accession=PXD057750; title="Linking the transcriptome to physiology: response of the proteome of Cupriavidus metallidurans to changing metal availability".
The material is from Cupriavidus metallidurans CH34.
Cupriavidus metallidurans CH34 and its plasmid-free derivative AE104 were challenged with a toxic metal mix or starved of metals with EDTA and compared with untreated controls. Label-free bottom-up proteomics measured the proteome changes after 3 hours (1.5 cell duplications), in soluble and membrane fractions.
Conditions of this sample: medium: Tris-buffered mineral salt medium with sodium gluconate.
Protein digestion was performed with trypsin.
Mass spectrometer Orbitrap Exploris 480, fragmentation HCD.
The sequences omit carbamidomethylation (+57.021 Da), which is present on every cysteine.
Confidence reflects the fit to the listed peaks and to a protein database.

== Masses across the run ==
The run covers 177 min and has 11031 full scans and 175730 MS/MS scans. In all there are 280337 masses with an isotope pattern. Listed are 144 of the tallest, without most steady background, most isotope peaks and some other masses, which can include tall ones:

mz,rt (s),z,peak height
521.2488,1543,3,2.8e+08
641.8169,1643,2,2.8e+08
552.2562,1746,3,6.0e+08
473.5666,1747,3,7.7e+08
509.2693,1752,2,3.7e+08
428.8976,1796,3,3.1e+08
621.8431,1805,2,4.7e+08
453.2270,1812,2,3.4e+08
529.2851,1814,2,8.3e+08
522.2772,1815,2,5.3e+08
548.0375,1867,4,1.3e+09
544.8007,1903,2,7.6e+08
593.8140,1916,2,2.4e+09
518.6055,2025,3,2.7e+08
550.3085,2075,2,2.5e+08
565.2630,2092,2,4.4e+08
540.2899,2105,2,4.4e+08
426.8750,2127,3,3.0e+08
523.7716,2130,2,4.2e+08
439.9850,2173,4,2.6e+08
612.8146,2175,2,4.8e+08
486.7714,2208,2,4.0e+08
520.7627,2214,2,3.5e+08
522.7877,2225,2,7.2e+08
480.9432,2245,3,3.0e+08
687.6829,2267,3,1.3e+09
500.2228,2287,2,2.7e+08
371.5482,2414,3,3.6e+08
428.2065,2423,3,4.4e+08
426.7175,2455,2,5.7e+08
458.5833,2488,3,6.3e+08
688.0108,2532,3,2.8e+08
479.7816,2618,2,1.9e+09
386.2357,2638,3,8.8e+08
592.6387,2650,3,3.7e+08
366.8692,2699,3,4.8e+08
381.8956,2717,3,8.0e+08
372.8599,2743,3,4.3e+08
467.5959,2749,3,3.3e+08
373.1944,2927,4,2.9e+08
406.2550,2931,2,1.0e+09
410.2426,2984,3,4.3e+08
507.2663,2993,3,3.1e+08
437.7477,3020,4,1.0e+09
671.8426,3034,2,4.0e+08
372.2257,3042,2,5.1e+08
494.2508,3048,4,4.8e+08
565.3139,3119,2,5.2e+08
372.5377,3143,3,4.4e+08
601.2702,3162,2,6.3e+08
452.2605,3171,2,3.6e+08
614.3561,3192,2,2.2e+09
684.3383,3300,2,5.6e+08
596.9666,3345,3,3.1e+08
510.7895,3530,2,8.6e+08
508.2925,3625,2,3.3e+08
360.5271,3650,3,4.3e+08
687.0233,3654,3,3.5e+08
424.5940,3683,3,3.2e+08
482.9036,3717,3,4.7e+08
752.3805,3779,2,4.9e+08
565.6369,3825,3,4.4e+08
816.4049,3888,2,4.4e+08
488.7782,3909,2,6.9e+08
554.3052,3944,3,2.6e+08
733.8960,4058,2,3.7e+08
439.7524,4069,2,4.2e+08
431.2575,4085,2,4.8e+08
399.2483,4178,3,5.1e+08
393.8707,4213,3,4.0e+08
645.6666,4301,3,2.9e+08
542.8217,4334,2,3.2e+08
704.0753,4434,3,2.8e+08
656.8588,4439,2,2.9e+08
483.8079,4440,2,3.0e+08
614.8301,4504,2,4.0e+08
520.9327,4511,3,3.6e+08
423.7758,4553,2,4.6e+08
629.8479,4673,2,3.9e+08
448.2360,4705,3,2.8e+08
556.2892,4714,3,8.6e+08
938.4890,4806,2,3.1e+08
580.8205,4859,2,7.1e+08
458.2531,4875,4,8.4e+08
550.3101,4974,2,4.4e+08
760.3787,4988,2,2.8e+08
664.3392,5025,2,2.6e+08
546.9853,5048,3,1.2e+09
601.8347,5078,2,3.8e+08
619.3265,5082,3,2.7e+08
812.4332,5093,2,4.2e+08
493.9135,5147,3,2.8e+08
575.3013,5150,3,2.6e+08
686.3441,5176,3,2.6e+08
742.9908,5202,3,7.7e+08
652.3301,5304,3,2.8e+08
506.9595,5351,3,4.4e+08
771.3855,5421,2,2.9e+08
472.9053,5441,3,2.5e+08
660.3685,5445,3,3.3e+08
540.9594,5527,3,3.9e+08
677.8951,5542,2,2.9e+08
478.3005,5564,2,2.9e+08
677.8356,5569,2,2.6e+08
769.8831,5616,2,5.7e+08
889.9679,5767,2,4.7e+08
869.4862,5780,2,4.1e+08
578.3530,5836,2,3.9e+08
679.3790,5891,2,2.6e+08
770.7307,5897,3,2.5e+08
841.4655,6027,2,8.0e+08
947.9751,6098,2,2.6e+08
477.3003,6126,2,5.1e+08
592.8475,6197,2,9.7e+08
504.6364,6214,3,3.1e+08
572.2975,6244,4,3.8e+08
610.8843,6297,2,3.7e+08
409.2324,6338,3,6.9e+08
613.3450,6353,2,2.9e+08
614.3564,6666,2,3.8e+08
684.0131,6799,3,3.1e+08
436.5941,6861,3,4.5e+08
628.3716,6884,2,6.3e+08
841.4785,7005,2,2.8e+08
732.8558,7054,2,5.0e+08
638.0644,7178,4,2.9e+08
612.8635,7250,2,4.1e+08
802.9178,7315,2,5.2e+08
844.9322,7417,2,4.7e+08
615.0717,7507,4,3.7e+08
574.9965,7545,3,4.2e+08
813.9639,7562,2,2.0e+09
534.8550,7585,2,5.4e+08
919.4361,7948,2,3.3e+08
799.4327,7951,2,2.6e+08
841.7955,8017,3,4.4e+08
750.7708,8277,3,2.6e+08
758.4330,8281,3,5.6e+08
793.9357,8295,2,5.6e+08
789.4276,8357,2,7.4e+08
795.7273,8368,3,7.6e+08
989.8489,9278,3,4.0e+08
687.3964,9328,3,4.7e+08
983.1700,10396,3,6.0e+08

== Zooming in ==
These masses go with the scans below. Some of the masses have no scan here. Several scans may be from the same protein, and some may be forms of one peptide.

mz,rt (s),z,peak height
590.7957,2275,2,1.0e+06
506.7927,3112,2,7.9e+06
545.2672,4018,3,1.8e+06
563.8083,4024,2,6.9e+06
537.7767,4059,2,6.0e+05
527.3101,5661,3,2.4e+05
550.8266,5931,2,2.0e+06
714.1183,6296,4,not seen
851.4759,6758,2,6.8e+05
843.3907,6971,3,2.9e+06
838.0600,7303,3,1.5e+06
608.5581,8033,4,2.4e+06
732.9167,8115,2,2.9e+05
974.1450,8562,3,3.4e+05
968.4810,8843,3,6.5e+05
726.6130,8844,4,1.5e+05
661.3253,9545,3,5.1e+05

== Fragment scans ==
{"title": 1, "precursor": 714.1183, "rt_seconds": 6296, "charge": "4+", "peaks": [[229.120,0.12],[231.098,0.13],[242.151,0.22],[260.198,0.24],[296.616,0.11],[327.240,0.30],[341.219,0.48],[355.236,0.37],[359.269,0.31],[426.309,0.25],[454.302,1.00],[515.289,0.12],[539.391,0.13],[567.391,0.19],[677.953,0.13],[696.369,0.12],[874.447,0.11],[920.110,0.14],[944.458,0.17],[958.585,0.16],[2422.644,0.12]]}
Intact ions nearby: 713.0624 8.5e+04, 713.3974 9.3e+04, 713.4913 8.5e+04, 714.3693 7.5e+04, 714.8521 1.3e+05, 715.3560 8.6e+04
Ions assigned: no assignments
Putative peptide: unassigned

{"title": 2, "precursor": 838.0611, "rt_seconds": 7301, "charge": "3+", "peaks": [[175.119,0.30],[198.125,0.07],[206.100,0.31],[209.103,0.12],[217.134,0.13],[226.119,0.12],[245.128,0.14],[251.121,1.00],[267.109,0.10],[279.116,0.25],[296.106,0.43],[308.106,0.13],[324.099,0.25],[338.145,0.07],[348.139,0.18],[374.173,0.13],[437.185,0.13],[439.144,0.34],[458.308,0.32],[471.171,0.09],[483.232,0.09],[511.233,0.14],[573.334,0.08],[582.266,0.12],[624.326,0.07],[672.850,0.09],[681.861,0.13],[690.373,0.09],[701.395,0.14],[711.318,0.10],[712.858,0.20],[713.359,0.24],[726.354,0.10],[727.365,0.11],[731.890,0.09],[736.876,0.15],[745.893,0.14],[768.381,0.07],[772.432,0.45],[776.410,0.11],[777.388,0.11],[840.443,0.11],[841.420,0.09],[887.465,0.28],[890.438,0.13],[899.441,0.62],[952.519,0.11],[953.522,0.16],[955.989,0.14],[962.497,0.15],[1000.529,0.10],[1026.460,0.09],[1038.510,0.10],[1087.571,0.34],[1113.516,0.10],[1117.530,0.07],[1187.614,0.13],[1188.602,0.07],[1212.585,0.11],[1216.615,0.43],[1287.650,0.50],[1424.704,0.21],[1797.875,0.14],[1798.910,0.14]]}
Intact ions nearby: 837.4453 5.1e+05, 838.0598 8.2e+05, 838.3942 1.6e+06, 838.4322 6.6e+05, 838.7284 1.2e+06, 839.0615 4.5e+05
Ions assigned: 175.119 is y1, 209.103 is internal HA, 217.134 is internal PF-CO, 245.128 is internal PF, 251.121 is a2, 267.109 is internal EH, 279.116 is b2, 296.106 is internal CY-CO, 308.106 is internal FC, 324.099 is internal CY, 338.145 is internal EHA, 374.173 is internal PFE, 437.185 is internal CYL, 439.144 is b3, 458.308 is y4, 471.171 is internal FCY, 511.233 is internal PFEH, 573.334 is y5, 582.266 is internal PFEHA, 701.395 is y6, 712.858 is y13²⁺, 713.359 is y13²⁺+i, 768.381 is y14-H2O²⁺, 772.432 is y7, 777.388 is y14²⁺, 887.465 is y8, 890.438 is y16-H2O²⁺, 899.441 is y16²⁺, 955.989 is y17²⁺, 1000.529 is y9, 1087.571 is y10, 1117.530 is y19²⁺, 1216.615 is y11, 1287.650 is y12, 1424.704 is y13, 1797.875 is y16
Putative peptide: MFCYLPFEHAESLDAQDIAVR
Chance of being right: 99%
Lower-ranked matches: none
Protein: DUF924 domain-containing protein (Rmet_0900, Q1LPZ0)
Probably mixed in: EDDYLIVHAGVLPQWTAEQVTK (3+, m/z 838.09): 776.410 is y7, 962.497 is y8, 1113.516 is b10, 1212.585 is b11

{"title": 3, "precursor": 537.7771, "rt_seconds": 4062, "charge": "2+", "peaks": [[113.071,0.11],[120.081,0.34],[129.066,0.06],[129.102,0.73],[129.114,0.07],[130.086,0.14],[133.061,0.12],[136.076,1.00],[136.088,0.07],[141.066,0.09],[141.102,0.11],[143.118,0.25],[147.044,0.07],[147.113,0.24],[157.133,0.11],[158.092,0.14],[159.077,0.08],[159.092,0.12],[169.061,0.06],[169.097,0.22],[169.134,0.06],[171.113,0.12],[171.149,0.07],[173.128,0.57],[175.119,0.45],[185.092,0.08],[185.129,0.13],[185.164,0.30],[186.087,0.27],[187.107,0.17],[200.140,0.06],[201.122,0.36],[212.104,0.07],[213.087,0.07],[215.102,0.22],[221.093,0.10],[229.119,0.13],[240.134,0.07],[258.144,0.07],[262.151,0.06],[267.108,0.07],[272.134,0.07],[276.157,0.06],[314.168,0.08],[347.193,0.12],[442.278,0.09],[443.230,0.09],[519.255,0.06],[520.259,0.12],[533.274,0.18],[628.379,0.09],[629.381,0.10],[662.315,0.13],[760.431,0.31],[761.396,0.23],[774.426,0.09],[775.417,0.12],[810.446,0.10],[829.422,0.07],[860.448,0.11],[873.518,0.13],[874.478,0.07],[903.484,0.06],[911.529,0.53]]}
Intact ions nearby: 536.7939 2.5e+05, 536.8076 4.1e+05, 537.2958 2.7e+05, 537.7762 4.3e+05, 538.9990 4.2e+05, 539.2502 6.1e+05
Ions assigned: 129.102 is y1-H2O, 130.086 is y1-NH3, 147.113 is y1, 159.092 is W immonium, 187.107 is a2, 215.102 is b2, 258.144 is y2-H2O, 276.157 is y2, 314.168 is b3, 347.193 is y3, 533.274 is y4, 662.315 is y5, 761.396 is y6, 860.448 is y7
Putative peptide: VDVVEWAEK
Chance of being right: 99%
Lower-ranked matches: none
Protein: DUF924 domain-containing protein (Rmet_0900, Q1LPZ0)

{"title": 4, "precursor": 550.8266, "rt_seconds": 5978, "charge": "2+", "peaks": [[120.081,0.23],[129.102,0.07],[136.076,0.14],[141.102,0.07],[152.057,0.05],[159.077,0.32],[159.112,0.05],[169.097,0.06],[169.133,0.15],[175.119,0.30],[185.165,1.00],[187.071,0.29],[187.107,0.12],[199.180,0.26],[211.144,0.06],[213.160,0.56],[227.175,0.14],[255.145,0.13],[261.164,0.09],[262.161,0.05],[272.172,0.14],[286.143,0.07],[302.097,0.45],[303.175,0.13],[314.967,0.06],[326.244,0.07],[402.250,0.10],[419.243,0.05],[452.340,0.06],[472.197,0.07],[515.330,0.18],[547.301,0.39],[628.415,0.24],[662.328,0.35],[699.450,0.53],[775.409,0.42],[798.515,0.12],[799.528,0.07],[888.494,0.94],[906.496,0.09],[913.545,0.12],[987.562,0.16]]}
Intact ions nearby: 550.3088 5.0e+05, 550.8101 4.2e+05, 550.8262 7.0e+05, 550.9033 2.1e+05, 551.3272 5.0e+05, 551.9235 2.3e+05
Ions assigned: 120.081 is F immonium, 175.119 is y1, 185.165 is a2, 199.180 is internal LL-CO, 213.160 is b2, 227.175 is internal LL, 255.145 is y2-NH3, 272.172 is y2, 326.244 is b3, 419.243 is y3, 547.301 is y4, 662.328 is y5, 775.409 is y6, 888.494 is y7, 987.562 is y8
Putative peptide: IVLLDQFPR
Chance of being right: 99%
Lower-ranked matches: none
Protein: DUF924 domain-containing protein (Rmet_0900, Q1LPZ0)

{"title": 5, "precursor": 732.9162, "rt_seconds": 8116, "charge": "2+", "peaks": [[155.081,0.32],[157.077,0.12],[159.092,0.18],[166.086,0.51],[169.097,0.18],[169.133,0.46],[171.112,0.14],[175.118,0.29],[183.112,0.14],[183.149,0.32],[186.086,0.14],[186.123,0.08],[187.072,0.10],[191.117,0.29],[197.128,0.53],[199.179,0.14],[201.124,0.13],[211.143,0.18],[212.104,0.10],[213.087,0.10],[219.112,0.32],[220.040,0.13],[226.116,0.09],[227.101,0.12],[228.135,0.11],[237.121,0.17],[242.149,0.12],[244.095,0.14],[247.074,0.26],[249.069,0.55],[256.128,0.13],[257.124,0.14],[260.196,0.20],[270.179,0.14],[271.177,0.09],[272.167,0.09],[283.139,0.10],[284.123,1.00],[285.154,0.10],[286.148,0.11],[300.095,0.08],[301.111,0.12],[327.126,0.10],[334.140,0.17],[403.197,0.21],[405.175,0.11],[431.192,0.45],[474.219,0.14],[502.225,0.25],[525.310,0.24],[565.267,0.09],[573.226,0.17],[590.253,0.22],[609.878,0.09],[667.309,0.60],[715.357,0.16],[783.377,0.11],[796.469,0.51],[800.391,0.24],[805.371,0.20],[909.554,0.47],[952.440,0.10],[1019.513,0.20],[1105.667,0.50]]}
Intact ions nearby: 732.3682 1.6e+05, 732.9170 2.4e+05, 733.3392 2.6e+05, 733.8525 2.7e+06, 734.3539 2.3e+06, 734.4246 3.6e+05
Ions assigned: 175.118 is y1, 247.074 is b2, 272.167 is y2, 525.310 is y5, 609.878 is y12²⁺, 796.469 is y8, 909.554 is y9, 1105.667 is y11
Putative peptide: MDIPVIGTLPVGPR
Chance of being right: 99%
Lower-ranked matches: none
Protein: D-Aminopeptidase S58 (dmpA, Q1LNI2)

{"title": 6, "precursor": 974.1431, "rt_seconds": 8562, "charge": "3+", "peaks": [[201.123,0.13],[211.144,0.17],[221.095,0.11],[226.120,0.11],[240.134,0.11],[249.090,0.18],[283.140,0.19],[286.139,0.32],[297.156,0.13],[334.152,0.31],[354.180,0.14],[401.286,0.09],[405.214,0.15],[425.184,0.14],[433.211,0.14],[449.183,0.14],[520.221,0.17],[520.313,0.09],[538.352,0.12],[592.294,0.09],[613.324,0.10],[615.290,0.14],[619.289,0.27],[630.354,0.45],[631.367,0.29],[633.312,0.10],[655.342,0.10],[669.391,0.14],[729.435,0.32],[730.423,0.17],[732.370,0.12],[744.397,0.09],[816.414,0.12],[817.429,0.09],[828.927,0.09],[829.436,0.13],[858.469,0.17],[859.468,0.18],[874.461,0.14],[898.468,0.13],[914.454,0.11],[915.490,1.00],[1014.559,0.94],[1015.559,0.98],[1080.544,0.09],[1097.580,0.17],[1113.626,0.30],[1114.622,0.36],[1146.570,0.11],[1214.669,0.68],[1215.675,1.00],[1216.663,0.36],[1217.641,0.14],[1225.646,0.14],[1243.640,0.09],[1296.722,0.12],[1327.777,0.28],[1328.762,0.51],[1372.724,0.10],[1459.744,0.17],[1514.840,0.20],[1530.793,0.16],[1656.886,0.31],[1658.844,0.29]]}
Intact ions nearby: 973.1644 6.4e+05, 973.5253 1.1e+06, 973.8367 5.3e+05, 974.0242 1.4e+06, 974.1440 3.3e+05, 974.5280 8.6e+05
Ions assigned: 221.095 is a2, 249.090 is b2, 401.286 is y3, 538.352 is y4, 613.324 is y10²⁺, 669.391 is y5, 1080.544 is y9-NH3, 1097.580 is y9, 1225.646 is y10, 1243.640 is y22-H2O²⁺, 1372.724 is y11, 1459.744 is y12, 1530.793 is y13, 1658.844 is y14
Putative peptide: M(+15.99)TPANAN(+0.98)FVEAVQASFQSQNVMHLIR
Chance of being right: 35%
Lower-ranked matches: M(+15.99)TPAN(+0.98)ANFVEAVQASFQSQNVMHLIR (prob. 35%); M(+15.99)TPANANFVEAVQASFQSQNVMHLIR selected as M+1 (prob. 15%)
Either deamidation, or the instrument picked a heavier isotope.
Protein: Thioesterase/thiol ester dehydrase-isomerase (Rmet_5037, Q1LD77)

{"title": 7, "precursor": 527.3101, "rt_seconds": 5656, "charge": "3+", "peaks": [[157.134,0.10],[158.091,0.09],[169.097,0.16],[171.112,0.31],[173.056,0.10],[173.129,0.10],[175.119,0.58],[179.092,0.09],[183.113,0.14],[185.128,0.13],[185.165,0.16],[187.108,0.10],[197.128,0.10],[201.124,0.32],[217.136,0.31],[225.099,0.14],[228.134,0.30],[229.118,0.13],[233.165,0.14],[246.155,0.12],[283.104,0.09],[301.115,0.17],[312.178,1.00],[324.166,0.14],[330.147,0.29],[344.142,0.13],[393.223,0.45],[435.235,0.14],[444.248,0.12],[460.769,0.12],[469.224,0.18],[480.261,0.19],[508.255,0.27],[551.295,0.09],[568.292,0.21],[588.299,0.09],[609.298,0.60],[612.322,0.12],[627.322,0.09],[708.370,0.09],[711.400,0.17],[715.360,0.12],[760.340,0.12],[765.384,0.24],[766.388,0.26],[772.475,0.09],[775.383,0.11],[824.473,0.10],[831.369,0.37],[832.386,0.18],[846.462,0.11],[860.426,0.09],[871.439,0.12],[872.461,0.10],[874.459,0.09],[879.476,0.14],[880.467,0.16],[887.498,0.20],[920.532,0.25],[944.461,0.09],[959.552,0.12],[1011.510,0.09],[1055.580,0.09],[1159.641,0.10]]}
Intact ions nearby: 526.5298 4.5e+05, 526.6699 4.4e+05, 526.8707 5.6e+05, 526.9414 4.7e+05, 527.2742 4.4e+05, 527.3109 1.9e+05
Ions assigned: 158.091 is y1-NH3, 175.119 is y1, 228.134 is b2, 246.155 is y2, 444.248 is y8²⁺, 772.475 is y7, 887.498 is y8, 1055.580 is y10
Putative peptide: LNLLAPAN(+0.98)GDKLIAR
Chance of being right: 60%
Lower-ranked matches: none
Protein: Thioesterase/thiol ester dehydrase-isomerase (Rmet_5037, Q1LD77), if the peptide is right

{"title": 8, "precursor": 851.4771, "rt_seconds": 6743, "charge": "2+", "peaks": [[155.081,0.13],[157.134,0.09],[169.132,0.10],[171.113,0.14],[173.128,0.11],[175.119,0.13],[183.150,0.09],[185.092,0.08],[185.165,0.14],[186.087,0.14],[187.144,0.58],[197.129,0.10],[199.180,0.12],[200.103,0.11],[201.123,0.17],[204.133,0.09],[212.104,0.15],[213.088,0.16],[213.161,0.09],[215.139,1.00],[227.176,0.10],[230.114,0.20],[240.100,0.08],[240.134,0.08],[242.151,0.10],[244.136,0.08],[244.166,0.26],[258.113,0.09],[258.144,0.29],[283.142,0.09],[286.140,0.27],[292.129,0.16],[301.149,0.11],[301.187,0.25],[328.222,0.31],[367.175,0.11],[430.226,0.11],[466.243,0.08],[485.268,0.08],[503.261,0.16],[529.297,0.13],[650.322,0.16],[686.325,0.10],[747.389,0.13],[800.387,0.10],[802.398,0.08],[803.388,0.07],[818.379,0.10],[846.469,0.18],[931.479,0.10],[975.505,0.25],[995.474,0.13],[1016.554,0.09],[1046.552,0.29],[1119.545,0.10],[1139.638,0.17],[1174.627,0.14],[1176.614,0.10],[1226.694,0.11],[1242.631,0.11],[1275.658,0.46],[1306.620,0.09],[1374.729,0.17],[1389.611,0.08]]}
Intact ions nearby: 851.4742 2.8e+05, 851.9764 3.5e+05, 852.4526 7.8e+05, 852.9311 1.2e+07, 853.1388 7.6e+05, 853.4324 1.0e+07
Ions assigned: 155.081 is internal GP, 171.113 is internal AV, 173.128 is internal VT-CO, 185.165 is internal IV-CO, 187.144 is a2, 197.129 is b2-H2O, 199.180 is internal LI-CO, 200.103 is internal QA, 201.123 is internal VT, 212.104 is internal TQ-H2O, 213.161 is internal IV, 215.139 is b2, 227.176 is internal LI, 230.114 is internal TQ, 244.166 is y2, 283.142 is internal TQA-H2O, 286.140 is internal VEG, 301.149 is internal TQA, 301.187 is y3, 328.222 is b3, 430.226 is y4, 529.297 is y5, 846.469 is y8, 975.505 is y9, 1046.552 is y10, 1174.627 is y11, 1275.658 is y12, 1374.729 is y13
Putative peptide: TLIVTQAEVFAVEGPK
Chance of being right: 99%
Lower-ranked matches: none
Protein: Thioesterase/thiol ester dehydrase-isomerase (Rmet_5037, Q1LD77)

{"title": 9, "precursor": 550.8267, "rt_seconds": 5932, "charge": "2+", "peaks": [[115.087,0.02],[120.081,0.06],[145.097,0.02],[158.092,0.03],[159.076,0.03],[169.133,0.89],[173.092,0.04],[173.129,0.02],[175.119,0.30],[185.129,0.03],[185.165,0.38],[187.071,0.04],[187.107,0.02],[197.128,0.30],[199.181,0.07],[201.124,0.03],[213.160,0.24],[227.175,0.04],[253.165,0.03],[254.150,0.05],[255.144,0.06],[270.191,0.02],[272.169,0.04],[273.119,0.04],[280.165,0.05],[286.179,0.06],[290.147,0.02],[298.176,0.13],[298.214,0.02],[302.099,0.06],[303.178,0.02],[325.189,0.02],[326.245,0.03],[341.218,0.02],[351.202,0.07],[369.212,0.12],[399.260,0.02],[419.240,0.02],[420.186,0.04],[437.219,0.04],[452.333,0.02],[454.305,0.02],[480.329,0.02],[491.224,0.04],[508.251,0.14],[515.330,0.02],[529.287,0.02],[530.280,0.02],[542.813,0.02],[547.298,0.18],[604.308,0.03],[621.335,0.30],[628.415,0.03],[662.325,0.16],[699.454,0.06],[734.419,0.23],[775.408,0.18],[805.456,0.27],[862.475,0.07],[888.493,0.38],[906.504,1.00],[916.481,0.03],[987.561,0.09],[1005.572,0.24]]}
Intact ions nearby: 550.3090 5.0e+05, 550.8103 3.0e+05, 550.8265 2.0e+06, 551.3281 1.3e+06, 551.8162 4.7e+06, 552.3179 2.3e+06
The same precursor as scan 4. The peaks in common include scan 4's y1, y2, y3, y4, y5, y6, y7 and y8.
Ions assigned: 120.081 is F immonium, 158.092 is y1-NH3, 175.119 is y1, 185.165 is a2, 213.160 is b2, 255.144 is y2-NH3, 272.169 is y2, 326.245 is b3, 419.240 is y3, 529.287 is y4-H2O, 547.298 is y4, 662.325 is y5, 775.408 is y6, 888.493 is y7, 987.561 is y8
Putative peptide: IVLLDQFPR
Chance of being right: 99%
Lower-ranked matches: none
Protein: DUF924 domain-containing protein (Rmet_0900, Q1LPZ0)

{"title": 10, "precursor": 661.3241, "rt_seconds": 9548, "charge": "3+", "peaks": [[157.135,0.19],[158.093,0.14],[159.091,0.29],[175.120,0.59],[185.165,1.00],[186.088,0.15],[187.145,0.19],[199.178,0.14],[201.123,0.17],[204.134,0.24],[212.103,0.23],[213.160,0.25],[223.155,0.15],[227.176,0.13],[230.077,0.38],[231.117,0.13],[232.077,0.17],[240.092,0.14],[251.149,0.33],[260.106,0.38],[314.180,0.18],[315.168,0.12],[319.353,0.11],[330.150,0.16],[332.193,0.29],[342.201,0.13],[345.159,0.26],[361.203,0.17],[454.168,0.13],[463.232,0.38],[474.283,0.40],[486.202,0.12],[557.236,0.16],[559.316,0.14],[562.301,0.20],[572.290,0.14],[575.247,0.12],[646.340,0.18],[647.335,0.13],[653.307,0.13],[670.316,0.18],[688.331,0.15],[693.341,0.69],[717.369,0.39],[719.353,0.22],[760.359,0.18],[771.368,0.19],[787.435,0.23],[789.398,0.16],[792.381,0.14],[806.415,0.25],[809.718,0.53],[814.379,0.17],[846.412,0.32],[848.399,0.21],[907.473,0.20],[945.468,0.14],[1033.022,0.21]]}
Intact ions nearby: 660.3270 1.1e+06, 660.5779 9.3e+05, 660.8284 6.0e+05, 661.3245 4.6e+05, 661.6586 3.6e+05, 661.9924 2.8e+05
Ions assigned: 204.134 is y2, 314.180 is y3-H2O, 315.168 is y3-NH3, 332.193 is y3, 345.159 is internal LCA, 463.232 is y4, 486.202 is b4-H2O, 557.236 is b5-H2O, 562.301 is y5, 575.247 is b5, 670.316 is b6-H2O, 688.331 is b6, 693.341 is y6, 789.398 is y7-NH3, 806.415 is y7, 907.473 is y8
Putative peptide: ETLCALMQQTIMVMQGK
Chance of being right: 99%
Lower-ranked matches: none
Protein: Thioesterase/thiol ester dehydrase-isomerase (Rmet_5037, Q1LD77)

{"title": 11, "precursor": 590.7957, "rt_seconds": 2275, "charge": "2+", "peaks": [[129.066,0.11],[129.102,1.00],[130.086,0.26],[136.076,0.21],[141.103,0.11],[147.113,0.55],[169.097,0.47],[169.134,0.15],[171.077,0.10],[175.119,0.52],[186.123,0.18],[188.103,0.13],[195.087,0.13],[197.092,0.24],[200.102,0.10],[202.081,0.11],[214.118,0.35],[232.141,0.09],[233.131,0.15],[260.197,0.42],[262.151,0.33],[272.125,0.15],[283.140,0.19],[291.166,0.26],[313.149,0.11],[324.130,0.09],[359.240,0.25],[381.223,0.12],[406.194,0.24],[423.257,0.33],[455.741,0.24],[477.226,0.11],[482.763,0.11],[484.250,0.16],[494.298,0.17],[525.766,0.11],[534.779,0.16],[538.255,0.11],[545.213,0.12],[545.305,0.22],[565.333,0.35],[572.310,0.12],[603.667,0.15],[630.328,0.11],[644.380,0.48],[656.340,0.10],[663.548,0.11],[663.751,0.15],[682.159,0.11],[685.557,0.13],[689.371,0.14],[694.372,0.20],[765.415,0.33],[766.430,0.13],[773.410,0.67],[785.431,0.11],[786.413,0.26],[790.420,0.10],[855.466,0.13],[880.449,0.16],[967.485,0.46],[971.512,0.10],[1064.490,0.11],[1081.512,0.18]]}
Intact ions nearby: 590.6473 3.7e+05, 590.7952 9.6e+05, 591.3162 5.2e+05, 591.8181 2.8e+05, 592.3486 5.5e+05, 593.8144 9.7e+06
Ions assigned: 129.102 is y1-H2O, 130.086 is y1-NH3, 136.076 is Y immonium, 147.113 is y1, 186.123 is a2, 197.092 is b2-NH3, 214.118 is b2, 260.197 is y2, 272.125 is internal AEA, 283.140 is b3-H2O, 423.257 is y3, 494.298 is y4, 565.333 is y5, 694.372 is y6, 765.415 is y7, 880.449 is y8, 967.485 is y9, 1064.490 is y10-NH3, 1081.512 is y10
Putative peptide: VNSDAEAAYLK
Chance of being right: 99%
Lower-ranked matches: none
Protein: DUF924 domain-containing protein (Rmet_0900, Q1LPZ0)

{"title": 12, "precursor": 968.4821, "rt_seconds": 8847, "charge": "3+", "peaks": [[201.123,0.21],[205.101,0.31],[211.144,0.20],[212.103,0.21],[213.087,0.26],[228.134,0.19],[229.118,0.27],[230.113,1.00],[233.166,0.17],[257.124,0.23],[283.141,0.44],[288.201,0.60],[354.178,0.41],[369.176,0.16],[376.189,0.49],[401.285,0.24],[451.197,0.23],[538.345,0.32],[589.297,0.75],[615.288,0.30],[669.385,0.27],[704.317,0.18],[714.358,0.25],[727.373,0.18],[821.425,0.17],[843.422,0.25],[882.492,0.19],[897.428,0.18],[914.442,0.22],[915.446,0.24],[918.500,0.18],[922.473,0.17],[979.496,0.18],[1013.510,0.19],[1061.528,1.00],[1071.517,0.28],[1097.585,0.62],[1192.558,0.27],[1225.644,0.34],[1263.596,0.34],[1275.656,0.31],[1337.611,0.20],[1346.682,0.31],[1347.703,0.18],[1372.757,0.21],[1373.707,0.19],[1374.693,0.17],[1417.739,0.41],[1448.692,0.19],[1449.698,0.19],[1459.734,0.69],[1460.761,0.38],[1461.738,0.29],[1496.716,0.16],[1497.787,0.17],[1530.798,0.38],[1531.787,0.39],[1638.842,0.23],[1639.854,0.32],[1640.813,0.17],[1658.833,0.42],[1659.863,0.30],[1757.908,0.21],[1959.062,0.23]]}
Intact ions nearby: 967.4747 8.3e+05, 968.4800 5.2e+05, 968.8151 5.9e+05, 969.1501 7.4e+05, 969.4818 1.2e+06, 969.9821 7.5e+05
Ions assigned: 205.101 is a2, 257.124 is internal ANA, 283.141 is internal PAN, 288.201 is y2, 354.178 is internal PANA, 376.189 is internal FVE, 401.285 is y3, 538.345 is y4, 615.288 is internal PANANF, 669.385 is y5, 882.492 is y7, 979.496 is y17²⁺, 1097.585 is y9, 1225.644 is y10, 1459.734 is y12, 1640.813 is y14-H2O, 1658.833 is y14, 1757.908 is y15
Putative peptide: MTPANANFVEAVQASFQSQNVMHLIR
Chance of being right: 90%
Lower-ranked matches: none
Protein: Thioesterase/thiol ester dehydrase-isomerase (Rmet_5037, Q1LD77)

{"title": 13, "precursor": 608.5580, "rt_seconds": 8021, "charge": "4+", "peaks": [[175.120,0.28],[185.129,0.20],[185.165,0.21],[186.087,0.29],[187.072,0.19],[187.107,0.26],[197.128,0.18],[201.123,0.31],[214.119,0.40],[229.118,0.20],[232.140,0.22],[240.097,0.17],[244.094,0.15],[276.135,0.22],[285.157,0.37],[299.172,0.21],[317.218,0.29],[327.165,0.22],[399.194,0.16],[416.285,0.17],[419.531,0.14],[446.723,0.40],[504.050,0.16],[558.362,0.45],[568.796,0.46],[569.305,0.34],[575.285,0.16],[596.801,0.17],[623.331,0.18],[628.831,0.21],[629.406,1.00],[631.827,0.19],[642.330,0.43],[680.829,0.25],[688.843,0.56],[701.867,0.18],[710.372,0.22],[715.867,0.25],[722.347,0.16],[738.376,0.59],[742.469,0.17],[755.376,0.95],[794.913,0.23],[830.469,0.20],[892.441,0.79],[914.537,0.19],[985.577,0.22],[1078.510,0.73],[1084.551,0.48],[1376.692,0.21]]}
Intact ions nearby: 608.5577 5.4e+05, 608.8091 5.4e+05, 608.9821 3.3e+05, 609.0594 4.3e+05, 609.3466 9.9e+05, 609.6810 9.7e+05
Ions assigned: 175.120 is y1, 185.129 is internal AI, 186.087 is internal NA, 187.072 is internal AD, 187.107 is internal SV, 201.123 is internal TV, 214.119 is b3, 229.118 is internal VE, 232.140 is y2, 285.157 is y5²⁺, 299.172 is internal NAL, 446.723 is y8²⁺, 569.305 is y5, 631.827 is y11²⁺, 688.843 is y12²⁺, 738.376 is y13²⁺, 755.376 is y7, 794.913 is y14²⁺, 892.441 is y8, 1078.510 is y9, 1376.692 is y12
Putative peptide: AAADSVEQAIVNALWHGETVHGR
Chance of being right: 99%
Lower-ranked matches: none
Protein: D-Aminopeptidase S58 (dmpA, Q1LNI2)
Probably mixed in: EEIKEVLAGDIAAAVGLK (3+, m/z 609.35): 317.218 is y3, 416.285 is y4, 558.362 is y6, 1084.551 is b10

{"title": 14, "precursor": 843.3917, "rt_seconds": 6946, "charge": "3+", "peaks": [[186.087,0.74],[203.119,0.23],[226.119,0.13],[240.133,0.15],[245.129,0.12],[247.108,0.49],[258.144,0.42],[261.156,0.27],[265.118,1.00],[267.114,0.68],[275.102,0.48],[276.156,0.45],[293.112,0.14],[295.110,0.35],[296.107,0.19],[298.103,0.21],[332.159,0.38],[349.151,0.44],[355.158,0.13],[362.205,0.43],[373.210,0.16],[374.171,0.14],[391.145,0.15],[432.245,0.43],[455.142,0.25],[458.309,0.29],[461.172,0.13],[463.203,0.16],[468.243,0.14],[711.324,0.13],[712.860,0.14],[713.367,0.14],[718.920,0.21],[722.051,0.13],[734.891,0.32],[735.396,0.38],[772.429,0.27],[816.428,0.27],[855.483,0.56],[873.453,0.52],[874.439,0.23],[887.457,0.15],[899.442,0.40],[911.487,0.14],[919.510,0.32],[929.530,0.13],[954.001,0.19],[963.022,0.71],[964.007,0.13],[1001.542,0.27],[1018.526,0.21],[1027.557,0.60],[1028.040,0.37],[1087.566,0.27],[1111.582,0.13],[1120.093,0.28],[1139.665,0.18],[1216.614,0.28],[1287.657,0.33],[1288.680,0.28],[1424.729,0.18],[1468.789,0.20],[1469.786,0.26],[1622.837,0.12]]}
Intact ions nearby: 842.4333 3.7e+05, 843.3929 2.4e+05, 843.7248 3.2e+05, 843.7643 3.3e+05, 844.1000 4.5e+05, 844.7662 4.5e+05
Against scan 2, the neutral mass is about 15.99 Da heavier. Recurring here: that scan's y7, y8, y10, y11, y12, y13, y13²⁺ and y16²⁺. Shifted by that mass: that scan's b2 to 295.110, b3 to 455.142.
Ions assigned: 267.114 is a2, 295.110 is b2, 391.145 is b3-CH4SO, 455.142 is b3, 458.309 is y4, 712.860 is y13²⁺, 713.367 is y13²⁺+i, 772.429 is y7, 887.457 is y8, 899.442 is y16²⁺, 1087.566 is y10, 1216.614 is y11, 1287.657 is y12, 1424.729 is y13
Putative peptide: M(+15.99)FCYLPFEHAESLDAQDIAVR
Chance of being right: 99%
Lower-ranked matches: none
Protein: DUF924 domain-containing protein (Rmet_0900, Q1LPZ0)

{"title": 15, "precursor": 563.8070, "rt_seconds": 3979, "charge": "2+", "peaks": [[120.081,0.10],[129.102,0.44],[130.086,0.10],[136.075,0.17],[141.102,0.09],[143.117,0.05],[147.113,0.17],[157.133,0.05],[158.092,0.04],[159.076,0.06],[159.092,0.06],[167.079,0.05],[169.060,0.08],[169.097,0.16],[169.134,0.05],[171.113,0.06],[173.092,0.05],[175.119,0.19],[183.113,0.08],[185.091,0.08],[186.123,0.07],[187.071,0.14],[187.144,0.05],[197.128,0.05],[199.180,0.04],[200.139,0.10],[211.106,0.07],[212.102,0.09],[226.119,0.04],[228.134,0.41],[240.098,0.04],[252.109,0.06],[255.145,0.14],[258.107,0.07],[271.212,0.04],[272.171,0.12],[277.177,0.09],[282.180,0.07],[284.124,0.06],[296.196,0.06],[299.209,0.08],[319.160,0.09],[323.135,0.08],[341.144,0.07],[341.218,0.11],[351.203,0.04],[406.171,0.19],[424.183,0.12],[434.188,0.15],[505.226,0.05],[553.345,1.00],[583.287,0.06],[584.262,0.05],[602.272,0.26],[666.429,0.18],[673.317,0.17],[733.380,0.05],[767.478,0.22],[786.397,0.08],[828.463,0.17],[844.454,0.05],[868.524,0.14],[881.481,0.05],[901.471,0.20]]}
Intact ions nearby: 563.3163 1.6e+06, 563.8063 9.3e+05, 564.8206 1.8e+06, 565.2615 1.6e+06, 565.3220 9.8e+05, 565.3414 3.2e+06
Ions assigned: 129.102 is y1-H2O, 130.086 is y1-NH3, 147.113 is y1, 200.139 is a2, 211.106 is b2-NH3, 228.134 is b2, 282.180 is internal LAP, 284.124 is internal PAN(+0.98), 319.160 is y3, 341.144 is internal PAN(+0.98)G, 341.218 is b3, 434.188 is y4, 505.226 is y5, 584.262 is y6-H2O, 602.272 is y6, 673.317 is y7, 786.397 is y8, 881.481 is y9-H2O
Putative peptide: LNLLAPAN(+0.98)GDK
Chance of being right: 98%
Lower-ranked matches: none
Protein: Thioesterase/thiol ester dehydrase-isomerase (Rmet_5037, Q1LD77)

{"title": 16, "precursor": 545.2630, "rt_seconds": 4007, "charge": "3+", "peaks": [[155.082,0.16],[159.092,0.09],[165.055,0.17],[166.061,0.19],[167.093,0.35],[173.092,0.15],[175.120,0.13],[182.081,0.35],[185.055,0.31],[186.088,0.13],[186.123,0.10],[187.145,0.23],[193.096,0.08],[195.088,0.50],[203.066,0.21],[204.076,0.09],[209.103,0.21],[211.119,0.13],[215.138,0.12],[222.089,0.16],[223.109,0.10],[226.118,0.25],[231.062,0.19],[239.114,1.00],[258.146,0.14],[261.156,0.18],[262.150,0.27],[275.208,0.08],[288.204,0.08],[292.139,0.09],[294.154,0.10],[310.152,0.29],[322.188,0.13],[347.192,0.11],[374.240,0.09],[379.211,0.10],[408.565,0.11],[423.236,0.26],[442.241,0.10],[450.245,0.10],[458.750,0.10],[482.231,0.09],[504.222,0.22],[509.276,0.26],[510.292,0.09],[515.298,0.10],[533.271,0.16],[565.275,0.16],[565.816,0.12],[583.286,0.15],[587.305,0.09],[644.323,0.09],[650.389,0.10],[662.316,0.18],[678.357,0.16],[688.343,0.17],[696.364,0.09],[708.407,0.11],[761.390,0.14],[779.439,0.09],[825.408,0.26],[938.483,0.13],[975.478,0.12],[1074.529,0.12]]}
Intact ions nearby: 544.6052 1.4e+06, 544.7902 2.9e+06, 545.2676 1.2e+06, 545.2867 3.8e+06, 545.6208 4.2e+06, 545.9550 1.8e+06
Against scan 3, the neutral mass is about 559.23 Da heavier. Recurring here: that scan's y3, y4, y5 and y6.
Ions assigned: 159.092 is W immonium, 203.066 is a2, 231.062 is b2, 258.146 is y2-H2O, 347.192 is y3, 533.271 is y4, 662.316 is y5, 761.390 is y6, 975.478 is y8, 1074.529 is y9
Putative peptide: DDSGGKVDVVEWAEK
Chance of being right: 90%
Lower-ranked matches: none
Protein: DUF924 domain-containing protein (Rmet_0900, Q1LPZ0)

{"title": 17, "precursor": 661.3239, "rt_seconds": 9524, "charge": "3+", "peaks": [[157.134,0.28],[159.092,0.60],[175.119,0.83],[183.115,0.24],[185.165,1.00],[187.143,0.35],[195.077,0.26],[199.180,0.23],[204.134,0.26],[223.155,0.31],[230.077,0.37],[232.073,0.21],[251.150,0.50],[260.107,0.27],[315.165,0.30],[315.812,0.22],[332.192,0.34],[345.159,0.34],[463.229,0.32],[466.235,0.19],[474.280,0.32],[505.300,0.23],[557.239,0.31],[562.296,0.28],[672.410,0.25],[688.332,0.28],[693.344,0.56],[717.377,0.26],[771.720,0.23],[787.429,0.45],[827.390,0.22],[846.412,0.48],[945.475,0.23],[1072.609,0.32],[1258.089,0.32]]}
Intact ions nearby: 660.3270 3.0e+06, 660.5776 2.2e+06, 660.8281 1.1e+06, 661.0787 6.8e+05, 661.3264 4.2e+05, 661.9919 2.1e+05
The same precursor as scan 10 and at about the same time. The peaks in common include that scan's b6, y2, y3, y4, y5 and y6.
Ions assigned: 204.134 is y2, 315.165 is y3-NH3, 332.192 is y3, 345.159 is internal LCA, 463.229 is y4, 557.239 is b5-H2O, 562.296 is y5, 688.332 is b6, 693.344 is y6
Putative peptide: ETLCALMQQTIMVMQGK
Chance of being right: 90%
Lower-ranked matches: none
Protein: Thioesterase/thiol ester dehydrase-isomerase (Rmet_5037, Q1LD77)

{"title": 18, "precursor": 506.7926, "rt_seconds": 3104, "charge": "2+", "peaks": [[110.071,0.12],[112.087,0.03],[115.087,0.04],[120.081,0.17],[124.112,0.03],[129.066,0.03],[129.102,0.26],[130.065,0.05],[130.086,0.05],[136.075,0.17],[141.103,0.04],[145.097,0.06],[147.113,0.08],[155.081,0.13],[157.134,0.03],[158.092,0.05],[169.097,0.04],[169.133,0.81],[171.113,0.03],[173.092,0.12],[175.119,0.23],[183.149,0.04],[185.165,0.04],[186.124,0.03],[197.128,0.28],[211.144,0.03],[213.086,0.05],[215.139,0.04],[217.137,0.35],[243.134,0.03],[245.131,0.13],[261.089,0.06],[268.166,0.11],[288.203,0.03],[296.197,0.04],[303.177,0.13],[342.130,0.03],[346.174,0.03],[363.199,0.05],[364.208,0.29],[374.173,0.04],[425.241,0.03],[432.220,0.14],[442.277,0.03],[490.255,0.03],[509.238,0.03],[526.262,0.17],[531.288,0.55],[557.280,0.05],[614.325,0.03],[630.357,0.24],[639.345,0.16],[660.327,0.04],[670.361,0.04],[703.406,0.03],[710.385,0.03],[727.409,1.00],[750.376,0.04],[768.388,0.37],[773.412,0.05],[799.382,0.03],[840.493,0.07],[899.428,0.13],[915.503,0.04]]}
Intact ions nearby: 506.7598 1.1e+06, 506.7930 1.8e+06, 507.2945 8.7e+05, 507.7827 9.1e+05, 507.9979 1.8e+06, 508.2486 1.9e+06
Ions assigned: 112.087 is R-NH3 immonium, 129.066 is internal AG, 145.097 is a2, 155.081 is b2-H2O, 158.092 is y1-NH3, 169.133 is internal PV-CO, 173.092 is b2, 175.119 is y1, 183.149 is internal LP-CO, 197.128 is internal PV, 211.144 is internal LP, 215.139 is internal TL, 268.166 is b3-H2O, 296.197 is internal PVV, 303.177 is y3, 364.208 is y7²⁺, 425.241 is internal PVVE, 432.220 is y4, 531.288 is y5, 630.357 is y6, 710.385 is y7-NH3, 727.409 is y7, 840.493 is y8
Putative peptide: ATLPVVEAGR
Chance of being right: 99%
Lower-ranked matches: none
Protein: Thioesterase/thiol ester dehydrase-isomerase (Rmet_5037, Q1LD77)
Probably mixed in: LMEIYSTR (2+, m/z 506.76): 245.131 is b2, 363.199 is y3, 374.173 is b3, 526.262 is y4, 639.345 is y5, 768.388 is y6, 899.428 is y7

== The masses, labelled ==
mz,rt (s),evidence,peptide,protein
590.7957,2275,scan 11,VNSDAEAAYLK,DUF924 domain-containing protein (Q1LPZ0)
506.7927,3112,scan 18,ATLPVVEAGR,Thioesterase/thiol ester dehydrase-isomerase (Q1LD77)
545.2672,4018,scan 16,DDSGGKVDVVEWAEK,DUF924 domain-containing protein (Q1LPZ0)
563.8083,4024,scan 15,LNLLAPAN(+0.98)GDK,Thioesterase/thiol ester dehydrase-isomerase (Q1LD77)
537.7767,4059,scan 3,VDVVEWAEK,DUF924 domain-containing protein (Q1LPZ0)
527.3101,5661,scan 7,LNLLAPAN(+0.98)GDKLIAR (uncertain),"Thioesterase/thiol ester dehydrase-isomerase (Q1LD77), if the peptide is right"
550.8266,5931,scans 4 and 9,IVLLDQFPR,DUF924 domain-containing protein (Q1LPZ0)
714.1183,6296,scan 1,unknown,-
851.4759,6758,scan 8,TLIVTQAEVFAVEGPK,Thioesterase/thiol ester dehydrase-isomerase (Q1LD77)
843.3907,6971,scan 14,M(+15.99)FCYLPFEHAESLDAQDIAVR,DUF924 domain-containing protein (Q1LPZ0)
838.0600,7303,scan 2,MFCYLPFEHAESLDAQDIAVR,DUF924 domain-containing protein (Q1LPZ0)
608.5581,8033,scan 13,AAADSVEQAIVNALWHGETVHGR,dmpA
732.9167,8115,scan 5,MDIPVIGTLPVGPR,dmpA
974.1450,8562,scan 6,M(+15.99)TPANAN(+0.98)FVEAVQASFQSQNVMHLIR (uncertain),Thioesterase/thiol ester dehydrase-isomerase (Q1LD77)
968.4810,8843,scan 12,MTPANANFVEAVQASFQSQNVMHLIR,Thioesterase/thiol ester dehydrase-isomerase (Q1LD77)
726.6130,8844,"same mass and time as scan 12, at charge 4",MTPANANFVEAVQASFQSQNVMHLIR,Thioesterase/thiol ester dehydrase-isomerase (Q1LD77)
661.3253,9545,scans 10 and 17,ETLCALMQQTIMVMQGK,Thioesterase/thiol ester dehydrase-isomerase (Q1LD77)

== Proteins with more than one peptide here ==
- Scans 2, 3, 4, 9, 11, 14 and 16: 5 peptides of DUF924 domain-containing protein (Rmet_0900, Q1LPZ0). These scans cover residues 75-83, 122-142, 149-163 and 184-194 of its 200 residues.
- Scans 5 and 13: 2 peptides of D-Aminopeptidase S58 (dmpA, Q1LNI2). These scans cover residues 15-28 and 313-335 of its 352 residues.
- Scans 6, 8, 10, 12, 15, 17 and 18: 5 peptides of Thioesterase/thiol ester dehydrase-isomerase (Rmet_5037, Q1LD77). These scans cover residues 1-36, 88-98 and 111-143 of its 146 residues. Scan 7 may belong here too.